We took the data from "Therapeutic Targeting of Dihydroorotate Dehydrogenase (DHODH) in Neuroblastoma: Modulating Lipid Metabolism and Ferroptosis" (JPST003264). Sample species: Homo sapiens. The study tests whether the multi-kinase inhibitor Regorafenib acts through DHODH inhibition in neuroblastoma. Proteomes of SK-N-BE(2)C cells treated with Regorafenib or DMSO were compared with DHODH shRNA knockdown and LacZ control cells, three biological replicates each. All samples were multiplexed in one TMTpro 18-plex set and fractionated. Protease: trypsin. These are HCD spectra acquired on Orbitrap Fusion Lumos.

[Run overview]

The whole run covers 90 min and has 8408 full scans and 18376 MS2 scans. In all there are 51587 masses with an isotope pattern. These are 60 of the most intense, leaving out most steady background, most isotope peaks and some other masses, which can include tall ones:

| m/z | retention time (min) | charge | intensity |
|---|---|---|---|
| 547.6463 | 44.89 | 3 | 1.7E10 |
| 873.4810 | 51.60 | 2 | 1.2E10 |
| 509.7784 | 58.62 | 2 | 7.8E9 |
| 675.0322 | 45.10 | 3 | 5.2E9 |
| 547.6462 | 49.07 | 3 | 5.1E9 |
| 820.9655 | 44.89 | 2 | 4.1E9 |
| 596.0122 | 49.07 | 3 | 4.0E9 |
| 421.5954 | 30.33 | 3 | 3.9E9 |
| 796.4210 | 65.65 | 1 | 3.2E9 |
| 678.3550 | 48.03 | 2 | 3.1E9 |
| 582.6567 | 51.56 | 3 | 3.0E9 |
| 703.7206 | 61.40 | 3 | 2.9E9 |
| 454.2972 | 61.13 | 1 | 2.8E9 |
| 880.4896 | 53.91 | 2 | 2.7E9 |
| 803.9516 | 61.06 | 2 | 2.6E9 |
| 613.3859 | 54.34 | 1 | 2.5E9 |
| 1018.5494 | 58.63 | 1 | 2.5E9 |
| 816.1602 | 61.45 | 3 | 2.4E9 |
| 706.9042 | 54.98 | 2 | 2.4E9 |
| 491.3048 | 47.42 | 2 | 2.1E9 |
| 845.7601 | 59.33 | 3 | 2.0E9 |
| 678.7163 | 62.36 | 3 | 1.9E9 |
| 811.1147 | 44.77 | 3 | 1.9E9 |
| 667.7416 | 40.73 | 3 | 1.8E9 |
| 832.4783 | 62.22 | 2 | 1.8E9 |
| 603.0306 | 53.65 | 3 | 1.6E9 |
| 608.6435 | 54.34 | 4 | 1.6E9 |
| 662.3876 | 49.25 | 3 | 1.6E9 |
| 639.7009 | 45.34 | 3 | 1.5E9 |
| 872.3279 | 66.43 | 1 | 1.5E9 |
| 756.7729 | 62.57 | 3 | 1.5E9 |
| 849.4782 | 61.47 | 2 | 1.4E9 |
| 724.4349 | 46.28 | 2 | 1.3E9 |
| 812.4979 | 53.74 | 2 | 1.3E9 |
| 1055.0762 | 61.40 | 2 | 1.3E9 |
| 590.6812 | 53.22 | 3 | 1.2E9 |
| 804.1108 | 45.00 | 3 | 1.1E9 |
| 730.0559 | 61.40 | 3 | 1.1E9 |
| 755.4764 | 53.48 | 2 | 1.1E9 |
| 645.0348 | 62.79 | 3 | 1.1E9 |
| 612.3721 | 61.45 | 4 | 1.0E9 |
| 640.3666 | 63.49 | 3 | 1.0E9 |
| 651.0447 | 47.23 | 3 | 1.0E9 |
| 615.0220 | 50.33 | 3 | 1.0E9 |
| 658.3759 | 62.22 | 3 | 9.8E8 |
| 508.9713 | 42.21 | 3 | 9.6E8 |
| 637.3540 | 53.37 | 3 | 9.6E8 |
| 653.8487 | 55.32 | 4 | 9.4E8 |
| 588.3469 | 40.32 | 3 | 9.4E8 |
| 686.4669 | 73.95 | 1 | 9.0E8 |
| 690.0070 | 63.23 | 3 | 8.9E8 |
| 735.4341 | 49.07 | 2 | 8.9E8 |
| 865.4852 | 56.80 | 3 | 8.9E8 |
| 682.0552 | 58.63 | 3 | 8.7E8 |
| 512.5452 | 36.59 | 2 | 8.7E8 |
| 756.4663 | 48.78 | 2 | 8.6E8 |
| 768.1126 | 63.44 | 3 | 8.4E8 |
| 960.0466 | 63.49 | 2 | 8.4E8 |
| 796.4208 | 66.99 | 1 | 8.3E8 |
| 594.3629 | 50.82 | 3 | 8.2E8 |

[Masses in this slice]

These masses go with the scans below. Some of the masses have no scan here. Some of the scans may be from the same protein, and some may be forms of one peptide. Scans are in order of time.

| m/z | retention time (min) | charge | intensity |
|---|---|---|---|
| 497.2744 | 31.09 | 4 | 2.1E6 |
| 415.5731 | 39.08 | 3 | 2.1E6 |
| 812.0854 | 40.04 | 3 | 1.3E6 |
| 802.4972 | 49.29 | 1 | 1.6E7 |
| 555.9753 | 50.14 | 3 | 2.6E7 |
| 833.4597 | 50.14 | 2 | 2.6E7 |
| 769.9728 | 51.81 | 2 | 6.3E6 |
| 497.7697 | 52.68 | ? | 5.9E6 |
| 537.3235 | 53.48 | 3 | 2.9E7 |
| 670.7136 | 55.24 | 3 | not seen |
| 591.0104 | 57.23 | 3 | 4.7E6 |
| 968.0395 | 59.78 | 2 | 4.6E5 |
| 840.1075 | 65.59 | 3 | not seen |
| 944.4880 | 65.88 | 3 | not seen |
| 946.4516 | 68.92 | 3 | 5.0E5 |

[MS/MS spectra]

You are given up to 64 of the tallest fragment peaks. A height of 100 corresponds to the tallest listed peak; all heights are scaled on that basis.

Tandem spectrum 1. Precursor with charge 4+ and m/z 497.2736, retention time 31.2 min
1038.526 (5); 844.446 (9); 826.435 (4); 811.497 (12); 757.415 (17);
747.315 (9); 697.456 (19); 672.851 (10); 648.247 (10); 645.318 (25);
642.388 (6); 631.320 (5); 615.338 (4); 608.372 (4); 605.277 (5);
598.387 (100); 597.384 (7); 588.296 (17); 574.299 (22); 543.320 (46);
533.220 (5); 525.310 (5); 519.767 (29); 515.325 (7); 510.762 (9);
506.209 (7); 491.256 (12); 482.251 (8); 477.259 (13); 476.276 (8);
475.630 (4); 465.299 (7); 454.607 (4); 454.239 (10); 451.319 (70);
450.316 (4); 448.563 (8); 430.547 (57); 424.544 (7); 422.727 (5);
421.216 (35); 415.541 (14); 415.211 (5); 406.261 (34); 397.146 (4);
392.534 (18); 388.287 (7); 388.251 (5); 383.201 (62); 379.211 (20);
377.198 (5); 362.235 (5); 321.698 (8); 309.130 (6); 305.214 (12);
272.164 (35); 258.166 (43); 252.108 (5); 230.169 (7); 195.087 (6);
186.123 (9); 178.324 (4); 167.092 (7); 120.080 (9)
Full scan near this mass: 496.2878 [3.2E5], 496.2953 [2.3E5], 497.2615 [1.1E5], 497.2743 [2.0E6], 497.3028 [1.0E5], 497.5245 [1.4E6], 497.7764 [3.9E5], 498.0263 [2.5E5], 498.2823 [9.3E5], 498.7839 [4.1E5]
Fragment ions:
120.080: imm F
167.092: internal HG-CO
195.087: internal HG
252.108: internal HN
272.164: b(2)(2+)
305.214: intact tag
309.130: internal GHN
321.698: b(3)(2+)
379.211: b(4)(2+)
392.534: b(8)(3+)
397.146: internal DSHG
406.261: b(1)
422.727: b(5)(2+)
430.547: b(9)(3+)
451.319: y(1)
482.251: b(6)-H2O(2+)
491.256: b(6)(2+)
510.762: b(7)-H2O(2+)
515.325: a(2)
519.767: b(7)(2+)
525.310: b(2)-H2O
543.320: b(2)
588.296: b(8)(2+)
598.387: y(2)
615.338: y(8)(2+)
642.388: b(3)
645.318: b(9)(2+)
672.851: y(9)(2+)
697.456: y(3)
757.415: b(4)
811.497: y(4)
826.435: b(5)-H2O
844.446: b(5)
1038.526: b(7)
Candidates, best first:
1. [TMTpro]-THVDSHGHNVFK[TMTpro] (99%)
Protein: DNA replication licensing factor MCM2 (MCM2, P49736)

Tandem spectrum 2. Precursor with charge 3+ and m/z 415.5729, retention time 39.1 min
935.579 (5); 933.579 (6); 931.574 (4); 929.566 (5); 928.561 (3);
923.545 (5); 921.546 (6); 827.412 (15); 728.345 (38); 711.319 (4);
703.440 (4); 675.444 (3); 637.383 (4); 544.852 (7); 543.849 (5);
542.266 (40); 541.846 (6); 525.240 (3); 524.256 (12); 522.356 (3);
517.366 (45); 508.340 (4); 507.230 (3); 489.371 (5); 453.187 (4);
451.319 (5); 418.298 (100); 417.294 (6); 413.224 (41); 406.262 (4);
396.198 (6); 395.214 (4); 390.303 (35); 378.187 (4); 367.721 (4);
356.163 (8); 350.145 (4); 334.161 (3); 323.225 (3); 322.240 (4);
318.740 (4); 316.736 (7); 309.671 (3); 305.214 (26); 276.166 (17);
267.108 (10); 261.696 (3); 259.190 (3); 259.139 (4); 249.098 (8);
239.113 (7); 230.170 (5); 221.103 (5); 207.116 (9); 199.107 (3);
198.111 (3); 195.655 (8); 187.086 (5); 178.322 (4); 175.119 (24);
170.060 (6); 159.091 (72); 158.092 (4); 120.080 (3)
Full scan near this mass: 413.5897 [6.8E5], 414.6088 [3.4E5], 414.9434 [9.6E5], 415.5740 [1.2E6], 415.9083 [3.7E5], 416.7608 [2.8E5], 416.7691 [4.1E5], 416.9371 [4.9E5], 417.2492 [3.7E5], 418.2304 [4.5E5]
Fragment ions:
158.092: y(1)-NH3
159.091: imm W
175.119: y(1)
198.111: y(3)-H2O(2+)
207.116: y(3)(2+)
221.103: internal HT-H2O
239.113: internal HT
249.098: internal EH-H2O
259.139: y(2)-NH3
267.108: internal EH
276.166: y(2)
305.214: intact tag
356.163: y(5)-NH3(2+)
390.303: a(1)
395.214: y(3)-H2O
396.198: y(3)-NH3
413.224: y(3)
418.298: b(1)
453.187: internal WEH
489.371: a(2)
517.366: b(2)
524.256: y(4)-H2O
525.240: y(4)-NH3
542.266: y(4)
675.444: a(3)
703.440: b(3)
711.319: y(5)-NH3
728.345: y(5)
827.412: y(6)
Candidates, best first:
1. [TMTpro]-IVWEHTR (99%)
Protein: Isoform 2 of Zinc finger protein 414 (ZNF414, Q96IQ9-2)

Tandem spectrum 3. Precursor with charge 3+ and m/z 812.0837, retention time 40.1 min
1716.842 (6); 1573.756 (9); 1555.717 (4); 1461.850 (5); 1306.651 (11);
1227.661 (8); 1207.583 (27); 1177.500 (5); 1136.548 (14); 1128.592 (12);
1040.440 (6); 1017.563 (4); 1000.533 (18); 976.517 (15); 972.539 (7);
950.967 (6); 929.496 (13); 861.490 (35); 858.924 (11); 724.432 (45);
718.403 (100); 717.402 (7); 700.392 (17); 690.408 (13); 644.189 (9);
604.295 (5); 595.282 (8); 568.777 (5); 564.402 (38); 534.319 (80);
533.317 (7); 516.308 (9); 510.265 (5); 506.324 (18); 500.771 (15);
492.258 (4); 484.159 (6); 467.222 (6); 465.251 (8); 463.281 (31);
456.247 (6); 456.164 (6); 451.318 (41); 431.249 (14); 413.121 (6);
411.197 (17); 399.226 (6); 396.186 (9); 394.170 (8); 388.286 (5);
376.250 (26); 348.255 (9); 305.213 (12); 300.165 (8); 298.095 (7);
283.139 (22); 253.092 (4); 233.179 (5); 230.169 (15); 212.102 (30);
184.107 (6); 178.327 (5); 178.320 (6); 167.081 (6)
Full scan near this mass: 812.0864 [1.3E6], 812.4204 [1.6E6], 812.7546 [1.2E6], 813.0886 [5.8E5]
Fragment ions:
184.107: internal PN-CO
212.102: internal PN
253.092: internal DH
283.139: internal PNA
298.095: internal HC[Carbamidomethyl]
305.213: intact tag
348.255: a(1)
376.250: b(1)
396.186: internal PSPN
411.197: internal PNAQ
413.121: internal C[Carbamidomethyl]DH
431.249: y(4)(2+)
451.318: y(1)
463.281: b(2)
467.222: internal PSPNA
484.159: internal AC[Carbamidomethyl]DH
506.324: a(3)
510.265: internal PNAQV
516.308: b(3)-H2O
534.319: b(3)
564.402: y(2)
568.777: y(6)(2+)
595.282: internal PSPNAQ
604.295: y(7)(2+)
690.408: a(5)
700.392: b(5)-H2O
718.403: b(5)
724.432: y(3)
858.924: y(12)(2+)
861.490: y(4)
929.496: b(7)
950.967: y(14)(2+)
972.539: a(8)
976.517: y(5)
1000.533: b(8)
1128.592: b(9)
1136.548: y(6)
1207.583: y(7)
1227.661: b(10)
1306.651: y(8)
1573.756: b(13)
1716.842: y(12)
Candidates, best first:
1. [TMTpro]-ASAPSPNAQVAC[Carbamidomethyl]DHC[Carbamidomethyl]LK[TMTpro] (99%)
Protein: E3 ubiquitin/ISG15 ligase TRIM25 (TRIM25, Q14258)

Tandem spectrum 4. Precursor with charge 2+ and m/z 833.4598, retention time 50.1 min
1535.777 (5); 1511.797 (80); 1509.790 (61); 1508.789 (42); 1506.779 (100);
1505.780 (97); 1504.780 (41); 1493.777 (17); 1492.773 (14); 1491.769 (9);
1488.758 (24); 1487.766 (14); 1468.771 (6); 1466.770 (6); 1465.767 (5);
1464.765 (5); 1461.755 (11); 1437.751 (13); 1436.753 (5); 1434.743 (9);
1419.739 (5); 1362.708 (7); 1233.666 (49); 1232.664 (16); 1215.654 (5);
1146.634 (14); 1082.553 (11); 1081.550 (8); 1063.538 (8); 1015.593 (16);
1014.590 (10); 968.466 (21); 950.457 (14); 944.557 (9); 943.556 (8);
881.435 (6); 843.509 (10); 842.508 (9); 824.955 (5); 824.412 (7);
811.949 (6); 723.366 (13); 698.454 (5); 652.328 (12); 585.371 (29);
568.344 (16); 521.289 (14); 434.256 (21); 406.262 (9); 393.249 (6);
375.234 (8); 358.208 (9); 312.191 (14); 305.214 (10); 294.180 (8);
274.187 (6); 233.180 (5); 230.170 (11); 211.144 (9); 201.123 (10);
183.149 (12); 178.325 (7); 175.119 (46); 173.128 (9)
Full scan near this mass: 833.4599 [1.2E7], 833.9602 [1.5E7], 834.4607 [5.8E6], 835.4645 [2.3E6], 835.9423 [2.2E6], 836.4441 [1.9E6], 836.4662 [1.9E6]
Fragment ions:
175.119: y(1)
274.187: y(2)
294.180: internal PIT-H2O
305.214: intact tag
312.191: internal PIT
358.208: y(3)-NH3
375.234: y(3)
393.249: y(7)(2+)
406.262: a(1)
434.256: b(1)
521.289: b(2)
568.344: y(5)-NH3
585.371: y(5)
652.328: b(3)
698.454: y(6)
723.366: b(4)
824.412: b(5)
824.955: precursor-NH3(2+)
842.508: y(8)
843.509: y(8) isotope
881.435: b(6)
943.556: y(9)
950.457: b(7)-H2O
968.466: b(7)
1014.590: y(10)
1063.538: b(8)-H2O
1081.550: b(8)
1232.664: y(12)
Candidates, best first:
1. [TMTpro]-ESMATGSIPITVR (99%)
Protein: DNA replication licensing factor MCM2 (MCM2, P49736)

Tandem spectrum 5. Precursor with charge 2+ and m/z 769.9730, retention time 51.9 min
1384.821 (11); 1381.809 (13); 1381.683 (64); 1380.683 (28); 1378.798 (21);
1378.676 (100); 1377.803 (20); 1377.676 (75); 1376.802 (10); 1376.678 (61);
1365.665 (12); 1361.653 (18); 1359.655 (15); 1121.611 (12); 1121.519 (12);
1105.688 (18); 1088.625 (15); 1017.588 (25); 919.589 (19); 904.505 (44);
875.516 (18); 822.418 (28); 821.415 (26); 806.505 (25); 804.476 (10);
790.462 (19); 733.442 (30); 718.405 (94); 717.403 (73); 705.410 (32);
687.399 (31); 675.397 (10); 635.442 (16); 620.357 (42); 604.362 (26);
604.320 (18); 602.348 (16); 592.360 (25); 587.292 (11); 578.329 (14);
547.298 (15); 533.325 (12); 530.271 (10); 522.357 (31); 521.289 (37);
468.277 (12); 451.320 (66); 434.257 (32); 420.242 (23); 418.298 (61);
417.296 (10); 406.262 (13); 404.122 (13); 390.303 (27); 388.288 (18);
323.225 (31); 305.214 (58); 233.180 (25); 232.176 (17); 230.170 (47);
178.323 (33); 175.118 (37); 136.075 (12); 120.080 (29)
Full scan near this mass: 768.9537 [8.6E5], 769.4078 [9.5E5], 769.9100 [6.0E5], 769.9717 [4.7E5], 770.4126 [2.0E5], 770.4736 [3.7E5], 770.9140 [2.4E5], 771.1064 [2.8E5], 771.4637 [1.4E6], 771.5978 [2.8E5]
Fragment ions:
305.214: intact tag
406.262: a(1)
434.257: b(1)
451.320: y(1)
521.289: b(2)
522.357: y(2)
592.360: a(3)
602.348: b(3)-H2O
620.357: b(3)
635.442: y(3)
733.442: b(4)
790.462: b(5)
806.505: y(5)
904.505: b(6)
919.589: y(6)
1017.588: b(7)
1088.625: b(8)
1105.688: y(8)
Candidates, best first:
1. [TMTpro]-ESVLGNLAK[TMTpro] (99%)
Protein: Alanine aminotransferase 2 (GPT2, Q8TD30)

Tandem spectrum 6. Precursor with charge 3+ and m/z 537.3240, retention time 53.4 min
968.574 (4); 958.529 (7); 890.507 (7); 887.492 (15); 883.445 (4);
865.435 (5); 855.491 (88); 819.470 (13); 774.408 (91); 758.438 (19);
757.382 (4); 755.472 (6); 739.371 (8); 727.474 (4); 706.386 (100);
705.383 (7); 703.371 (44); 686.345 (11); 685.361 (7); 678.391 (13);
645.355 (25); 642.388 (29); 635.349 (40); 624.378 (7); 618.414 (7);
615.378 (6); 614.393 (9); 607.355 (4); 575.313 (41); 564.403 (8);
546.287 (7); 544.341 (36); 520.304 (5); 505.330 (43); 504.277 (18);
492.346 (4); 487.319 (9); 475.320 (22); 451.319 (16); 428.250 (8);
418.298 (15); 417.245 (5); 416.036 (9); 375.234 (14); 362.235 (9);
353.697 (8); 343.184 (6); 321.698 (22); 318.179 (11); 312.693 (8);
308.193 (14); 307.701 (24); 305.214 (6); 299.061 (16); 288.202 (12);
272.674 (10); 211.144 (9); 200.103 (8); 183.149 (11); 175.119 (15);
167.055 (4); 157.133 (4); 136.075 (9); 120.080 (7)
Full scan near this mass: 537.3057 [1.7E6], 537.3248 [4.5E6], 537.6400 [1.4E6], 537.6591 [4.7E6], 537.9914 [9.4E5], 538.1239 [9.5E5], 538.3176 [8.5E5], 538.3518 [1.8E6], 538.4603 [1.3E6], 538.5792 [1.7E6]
Fragment ions:
175.119: y(1)
288.202: y(2)
305.214: intact tag
312.693: b(3)-H2O(2+)
321.698: b(3)(2+)
417.245: y(3)
418.298: b(1)
428.250: y(7)(2+)
487.319: b(2)-H2O
505.330: b(2)
546.287: y(4)
614.393: a(3)
624.378: b(3)-H2O
642.388: b(3)
645.355: y(5)
727.474: a(4)
755.472: b(4)
758.438: y(6)
855.491: y(7)
968.574: y(8)
Candidates, best first:
1. [TMTpro]-ISHLPLVEELR (99%)
Protein: DNA replication licensing factor MCM2 (MCM2, P49736)

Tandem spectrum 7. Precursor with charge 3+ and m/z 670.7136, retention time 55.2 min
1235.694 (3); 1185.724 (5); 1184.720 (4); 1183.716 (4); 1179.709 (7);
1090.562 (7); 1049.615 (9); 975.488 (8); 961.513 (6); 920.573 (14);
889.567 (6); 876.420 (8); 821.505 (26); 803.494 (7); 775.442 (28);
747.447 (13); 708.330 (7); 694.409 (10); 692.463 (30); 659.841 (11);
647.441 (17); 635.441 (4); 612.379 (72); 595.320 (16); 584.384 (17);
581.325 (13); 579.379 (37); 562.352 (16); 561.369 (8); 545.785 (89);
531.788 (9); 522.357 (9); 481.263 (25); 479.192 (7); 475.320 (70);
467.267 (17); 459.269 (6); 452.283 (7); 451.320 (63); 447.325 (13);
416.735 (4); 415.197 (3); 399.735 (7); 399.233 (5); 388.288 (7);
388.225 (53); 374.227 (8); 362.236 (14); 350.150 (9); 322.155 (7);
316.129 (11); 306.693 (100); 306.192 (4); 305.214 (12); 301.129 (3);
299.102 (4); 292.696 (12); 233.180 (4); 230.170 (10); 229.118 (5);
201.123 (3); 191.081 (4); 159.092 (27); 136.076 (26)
Fragment ions:
136.076: imm Y
159.092: imm W
201.123: internal EV-CO
229.118: internal EV
301.129: internal HY
305.214: intact tag
306.693: b(3)(2+)
316.129: internal WE
322.155: internal YW-CO
350.150: internal YW
362.236: b(1)
388.225: b(4)(2+)
415.197: internal WEV
447.325: a(2)
451.320: y(1)
475.320: b(2)
479.192: internal YWE
481.263: b(5)(2+)
545.785: b(6)(2+)
561.369: y(2)-H2O
562.352: y(2)-NH3
579.379: y(2)
584.384: a(3)
595.320: b(7)(2+)
612.379: b(3)
659.841: b(8)(2+)
692.463: y(3)
747.447: a(4)
775.442: b(4)
803.494: y(4)-H2O
821.505: y(4)
920.573: y(5)
961.513: b(5)
1049.615: y(6)
1090.562: b(6)
1235.694: y(7)
Candidates, best first:
1. [TMTpro]-GIHYWEVELQK[TMTpro] (99%)
Protein: E3 ubiquitin/ISG15 ligase TRIM25 (TRIM25, Q14258)
Probably co-isolated: [TMTpro]-C[Carbamidomethyl]NEPAVWSQLAK[TMTpro] (3+), giving y(2) 522.357, y(3) 635.441, b(3) 708.330, b(5) 876.420, b(6) 975.488

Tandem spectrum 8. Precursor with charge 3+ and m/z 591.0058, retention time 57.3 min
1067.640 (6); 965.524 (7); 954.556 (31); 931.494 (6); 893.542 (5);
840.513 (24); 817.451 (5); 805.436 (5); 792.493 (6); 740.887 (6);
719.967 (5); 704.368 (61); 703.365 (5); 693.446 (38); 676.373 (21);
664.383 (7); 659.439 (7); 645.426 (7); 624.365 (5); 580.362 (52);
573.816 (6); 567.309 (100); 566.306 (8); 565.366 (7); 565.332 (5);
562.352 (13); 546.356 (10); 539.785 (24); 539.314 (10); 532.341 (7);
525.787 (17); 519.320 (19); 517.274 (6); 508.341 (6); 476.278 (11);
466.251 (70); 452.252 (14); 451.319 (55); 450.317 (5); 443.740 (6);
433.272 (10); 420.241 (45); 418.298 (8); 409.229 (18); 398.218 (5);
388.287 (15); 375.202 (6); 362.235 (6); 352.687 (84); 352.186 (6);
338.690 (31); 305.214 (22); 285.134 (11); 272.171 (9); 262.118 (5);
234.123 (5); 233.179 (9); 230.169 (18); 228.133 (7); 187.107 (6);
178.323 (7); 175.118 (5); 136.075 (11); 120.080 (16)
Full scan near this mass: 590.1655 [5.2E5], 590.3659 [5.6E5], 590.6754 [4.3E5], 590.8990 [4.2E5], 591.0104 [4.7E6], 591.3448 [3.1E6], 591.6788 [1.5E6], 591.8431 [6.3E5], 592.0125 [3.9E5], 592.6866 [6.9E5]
Fragment ions:
120.080: imm F
228.133: internal IN
234.123: internal NF-CO
262.118: internal NF
285.134: internal FH
305.214: intact tag
352.687: b(3)(2+)
375.202: internal INF
398.218: internal FHI
409.229: b(4)(2+)
420.241: b(1)
451.319: y(1)
466.251: b(5)(2+)
539.314: a(2)
539.785: b(6)(2+)
562.352: y(2)-H2O
567.309: b(2)
580.362: y(2)
676.373: a(3)
693.446: y(3)
704.368: b(3)
817.451: b(4)
840.513: y(4)
931.494: b(5)
954.556: y(5)
1067.640: y(6)
Candidates, best first:
1. [TMTpro]-DFHINFLEK[TMTpro] (99%)
Protein: Alanine aminotransferase 2 (GPT2, Q8TD30)

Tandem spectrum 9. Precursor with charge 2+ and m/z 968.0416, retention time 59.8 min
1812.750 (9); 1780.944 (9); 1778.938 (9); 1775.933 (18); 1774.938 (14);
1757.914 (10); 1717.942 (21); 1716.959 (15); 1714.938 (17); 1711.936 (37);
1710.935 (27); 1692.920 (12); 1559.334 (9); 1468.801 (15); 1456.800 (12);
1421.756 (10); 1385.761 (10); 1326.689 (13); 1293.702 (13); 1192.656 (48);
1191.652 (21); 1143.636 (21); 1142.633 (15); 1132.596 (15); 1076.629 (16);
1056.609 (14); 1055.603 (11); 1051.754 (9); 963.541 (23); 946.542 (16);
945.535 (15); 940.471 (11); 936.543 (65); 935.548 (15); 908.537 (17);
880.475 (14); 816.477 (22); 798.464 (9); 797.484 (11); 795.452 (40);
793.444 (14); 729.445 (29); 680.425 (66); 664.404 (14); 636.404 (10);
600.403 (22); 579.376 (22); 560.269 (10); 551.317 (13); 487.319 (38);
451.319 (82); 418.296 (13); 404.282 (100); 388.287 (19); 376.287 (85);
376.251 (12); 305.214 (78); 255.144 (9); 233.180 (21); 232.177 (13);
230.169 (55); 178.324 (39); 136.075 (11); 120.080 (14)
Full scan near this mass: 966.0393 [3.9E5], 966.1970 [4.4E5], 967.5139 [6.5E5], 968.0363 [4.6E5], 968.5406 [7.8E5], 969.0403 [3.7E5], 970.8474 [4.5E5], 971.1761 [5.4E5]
Fragment ions:
120.080: imm F
305.214: intact tag
376.287: a(1)
404.282: b(1)
451.319: y(1)
487.319: b(2)-CH4SO
551.317: b(2)
579.376: y(2)
600.403: b(3)-CH4SO
636.404: a(3)
664.404: b(3)
680.425: y(3)
729.445: b(4)-CH4SO
793.444: b(4)
795.452: y(4)
816.477: b(5)-CH4SO
880.475: b(5)
908.537: y(5)
963.541: b(6)-CH4SO
1055.603: y(6)
1056.609: y(6) isotope
1076.629: b(7)-CH4SO
1142.633: y(7)
1143.636: y(7) isotope
1191.652: b(8)-CH4SO
Candidates, best first:
1. [TMTpro]-VM[Oxidation]LESFIDTQK[TMTpro] (99%)
Protein: DNA replication licensing factor MCM2 (MCM2, P49736)

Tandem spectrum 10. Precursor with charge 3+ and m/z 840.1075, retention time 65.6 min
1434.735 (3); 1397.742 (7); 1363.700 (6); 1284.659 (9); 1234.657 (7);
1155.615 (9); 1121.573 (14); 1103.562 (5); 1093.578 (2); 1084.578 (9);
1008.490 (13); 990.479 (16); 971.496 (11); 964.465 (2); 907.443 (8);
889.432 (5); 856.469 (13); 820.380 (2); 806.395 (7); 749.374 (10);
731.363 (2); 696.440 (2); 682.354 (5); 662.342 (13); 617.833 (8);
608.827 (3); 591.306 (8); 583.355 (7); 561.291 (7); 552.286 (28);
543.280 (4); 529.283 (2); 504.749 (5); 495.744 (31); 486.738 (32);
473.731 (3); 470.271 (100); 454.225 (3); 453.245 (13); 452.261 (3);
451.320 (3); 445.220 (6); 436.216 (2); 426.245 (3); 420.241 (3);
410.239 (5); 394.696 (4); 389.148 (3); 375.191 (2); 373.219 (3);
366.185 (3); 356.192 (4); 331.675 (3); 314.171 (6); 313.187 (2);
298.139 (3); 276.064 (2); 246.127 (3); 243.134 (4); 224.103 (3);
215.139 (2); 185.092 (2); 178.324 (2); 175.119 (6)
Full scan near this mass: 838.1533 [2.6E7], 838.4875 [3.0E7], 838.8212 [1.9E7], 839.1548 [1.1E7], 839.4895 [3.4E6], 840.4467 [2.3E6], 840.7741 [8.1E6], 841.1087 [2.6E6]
Fragment ions:
175.119: y(1)
215.139: internal TL
243.134: internal LE
276.064: internal DC[Carbamidomethyl]
314.171: internal LEA
356.192: y(3)-NH3
373.219: y(3)
389.148: internal LDC[Carbamidomethyl]
420.241: b(1)
452.261: y(4)-H2O
453.245: y(4)-NH3
470.271: y(4)
583.355: y(5)
591.306: b(3)
662.342: b(4)
696.440: y(6)
731.363: b(5)-H2O
749.374: b(5)
806.395: b(6)
856.469: y(7)
889.432: b(7)-H2O
907.443: b(7)
971.496: y(8)
990.479: b(8)-H2O
1008.490: b(8)
1084.578: y(9)
1093.578: a(9)
1103.562: b(9)-H2O
1121.573: b(9)
1155.615: y(10)
1234.657: b(10)
1284.659: y(11)
1363.700: b(11)
1397.742: y(12)
1434.735: b(12)
Candidates, best first:
1. [TMTpro]-DGNASGTTLLEALDC[Carbamidomethyl]ILPPTR (99%)
Protein: Elongation factor 1-alpha 1 (EEF1A1, P68104) (or a close relative)

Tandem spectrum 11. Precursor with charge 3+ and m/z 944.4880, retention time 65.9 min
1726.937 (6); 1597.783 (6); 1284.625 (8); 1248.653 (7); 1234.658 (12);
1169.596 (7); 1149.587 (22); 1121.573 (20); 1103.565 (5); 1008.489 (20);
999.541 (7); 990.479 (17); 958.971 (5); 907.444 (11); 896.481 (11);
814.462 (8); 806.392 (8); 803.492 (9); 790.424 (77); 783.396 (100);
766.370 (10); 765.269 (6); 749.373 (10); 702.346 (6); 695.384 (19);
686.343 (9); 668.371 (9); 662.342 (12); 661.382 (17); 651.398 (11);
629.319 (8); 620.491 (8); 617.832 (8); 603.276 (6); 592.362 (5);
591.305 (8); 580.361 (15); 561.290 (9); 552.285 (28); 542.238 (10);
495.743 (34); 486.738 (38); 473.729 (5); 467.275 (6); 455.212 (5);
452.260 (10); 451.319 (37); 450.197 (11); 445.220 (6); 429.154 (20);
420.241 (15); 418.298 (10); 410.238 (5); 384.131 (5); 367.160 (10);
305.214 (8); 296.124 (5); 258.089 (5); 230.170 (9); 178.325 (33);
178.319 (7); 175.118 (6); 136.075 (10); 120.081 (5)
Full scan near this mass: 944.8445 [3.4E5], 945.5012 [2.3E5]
Relative to scan 10, this peptide measures about 313.14 Da heavier. The peaks in common include that scan's b(3), b(4), b(5), b(6), b(7), b(8), b(9) and b(10). Moved by the same mass: scan 10's y(4) to 783.396 (y(7) here), y(5) to 896.481 (y(8) here), y(7) to 1169.596 (y(10) here), y(8) to 1284.625 (y(11) here), y(11) to 1597.783 (y(14) here).
Fragment ions:
305.214: intact tag
420.241: b(1)
452.260: internal PPTR
591.305: b(3)
662.342: b(4)
686.343: y(6)
749.373: b(5)
766.370: y(7)-NH3
783.396: y(7)
806.392: b(6)
896.481: y(8)
907.444: b(7)
990.479: b(8)-H2O
1008.489: b(8)
1103.565: b(9)-H2O
1121.573: b(9)
1169.596: y(10)
1234.658: b(10)
1284.625: y(11)
1597.783: y(14)
Candidates, best first:
1. [TMTpro]-DGNASGTTLLEALDC[Carbamidomethyl]ILPPTRPTD (90%)
Protein: Elongation factor 1-alpha 1 (EEF1A1, P68104) (or a close relative)

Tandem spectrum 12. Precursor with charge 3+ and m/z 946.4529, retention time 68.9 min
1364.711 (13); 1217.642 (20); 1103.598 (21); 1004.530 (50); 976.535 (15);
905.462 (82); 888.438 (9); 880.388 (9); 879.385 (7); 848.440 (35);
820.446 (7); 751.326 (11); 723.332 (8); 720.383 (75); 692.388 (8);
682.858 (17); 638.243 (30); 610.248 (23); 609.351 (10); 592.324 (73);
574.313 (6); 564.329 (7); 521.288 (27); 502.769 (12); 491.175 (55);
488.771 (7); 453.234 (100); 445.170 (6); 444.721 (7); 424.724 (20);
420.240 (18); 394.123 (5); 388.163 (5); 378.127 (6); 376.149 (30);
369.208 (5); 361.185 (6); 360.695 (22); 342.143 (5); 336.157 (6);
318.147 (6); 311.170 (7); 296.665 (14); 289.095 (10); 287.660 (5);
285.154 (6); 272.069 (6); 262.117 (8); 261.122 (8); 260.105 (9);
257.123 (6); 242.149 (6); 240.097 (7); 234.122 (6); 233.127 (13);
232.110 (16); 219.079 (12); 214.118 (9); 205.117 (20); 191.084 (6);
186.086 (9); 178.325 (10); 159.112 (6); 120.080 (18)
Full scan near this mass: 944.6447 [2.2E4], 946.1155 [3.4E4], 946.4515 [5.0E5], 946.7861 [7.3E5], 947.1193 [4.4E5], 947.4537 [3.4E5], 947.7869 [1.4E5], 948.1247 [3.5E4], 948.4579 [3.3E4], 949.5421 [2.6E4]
Fragment ions:
120.080: imm F
186.086: internal QG
191.084: internal MS-CO
205.117: y(2)
214.118: internal VN
219.079: internal MS
232.110: internal C[Carbamidomethyl]V-CO
233.127: internal PY-CO
234.122: internal NF-CO
242.149: internal IQ
257.123: internal QQ
260.105: internal C[Carbamidomethyl]V
261.122: internal PY
262.117: internal NF
285.154: internal QGV
289.095: internal QC[Carbamidomethyl]
318.147: y(3)-H2O
336.157: y(3)
361.185: internal VNF
376.149: internal PYD
378.127: internal DDF
388.163: internal QC[Carbamidomethyl]V
394.123: internal YDD
420.240: b(1)
491.175: internal PYDD
521.288: b(2)
564.329: a(3)
574.313: b(3)-H2O
592.324: b(3)
638.243: internal PYDDF
692.388: a(4)
720.383: b(4)
751.326: internal PYDDFI
820.446: a(5)
848.440: b(5)
888.438: b(6)-NH3
905.462: b(6)
976.535: a(7)
1004.530: b(7)
1103.598: b(8)
1217.642: b(9)
1364.711: b(10)
Candidates, best first:
1. [TMTpro]-DTAQQGVVNFPYDDFIQC[Carbamidomethyl]VMSV (99%)
Protein: Sorcin (SRI, P30626)

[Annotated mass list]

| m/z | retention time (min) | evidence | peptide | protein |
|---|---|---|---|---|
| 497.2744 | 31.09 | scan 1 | [TMTpro]-THVDSHGHNVFK[TMTpro] | MCM2 |
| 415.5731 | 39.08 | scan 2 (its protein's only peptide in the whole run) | [TMTpro]-IVWEHTR | ZNF414 (rests on one peptide) |
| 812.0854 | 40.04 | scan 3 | [TMTpro]-ASAPSPNAQVAC[Carbamidomethyl]DHC[Carbamidomethyl]LK[TMTpro] | TRIM25 |
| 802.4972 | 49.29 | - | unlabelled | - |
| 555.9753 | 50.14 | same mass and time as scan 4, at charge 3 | [TMTpro]-ESMATGSIPITVR | MCM2 |
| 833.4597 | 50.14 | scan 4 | [TMTpro]-ESMATGSIPITVR | MCM2 |
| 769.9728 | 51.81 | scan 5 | [TMTpro]-ESVLGNLAK[TMTpro] | GPT2 |
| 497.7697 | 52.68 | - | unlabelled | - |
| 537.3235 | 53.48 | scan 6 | [TMTpro]-ISHLPLVEELR | MCM2 |
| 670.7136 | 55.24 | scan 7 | [TMTpro]-GIHYWEVELQK[TMTpro] | TRIM25 |
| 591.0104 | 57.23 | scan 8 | [TMTpro]-DFHINFLEK[TMTpro] | GPT2 |
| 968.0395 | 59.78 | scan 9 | [TMTpro]-VM[Oxidation]LESFIDTQK[TMTpro] | MCM2 |
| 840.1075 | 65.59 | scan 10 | [TMTpro]-DGNASGTTLLEALDC[Carbamidomethyl]ILPPTR | EEF1A1 (or a close relative) |
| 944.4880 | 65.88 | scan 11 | [TMTpro]-DGNASGTTLLEALDC[Carbamidomethyl]ILPPTRPTD | EEF1A1 (or a close relative) |
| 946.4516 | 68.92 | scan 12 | [TMTpro]-DTAQQGVVNFPYDDFIQC[Carbamidomethyl]VMSV | SRI |

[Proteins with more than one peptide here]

- Scans 1, 4, 6 and 9: 4 peptides of DNA replication licensing factor MCM2 (MCM2, P49736). These scans cover residues 205-216, 285-295, 753-765 and 797-807 of its 904 residues.
- Scans 3 and 7: 2 peptides of E3 ubiquitin/ISG15 ligase TRIM25 (TRIM25, Q14258). These scans cover residues 96-112 and 510-520 of its 630 residues.
- Scans 5 and 8: 2 peptides of Alanine aminotransferase 2 (GPT2, Q8TD30). These scans cover residues 407-415 and 513-521 of its 523 residues.
- Scans 10 and 11: 2 peptides of Elongation factor 1-alpha 1 (EEF1A1, P68104). These scans cover residues 220-243 of its 462 residues. Each could also come from a close relative.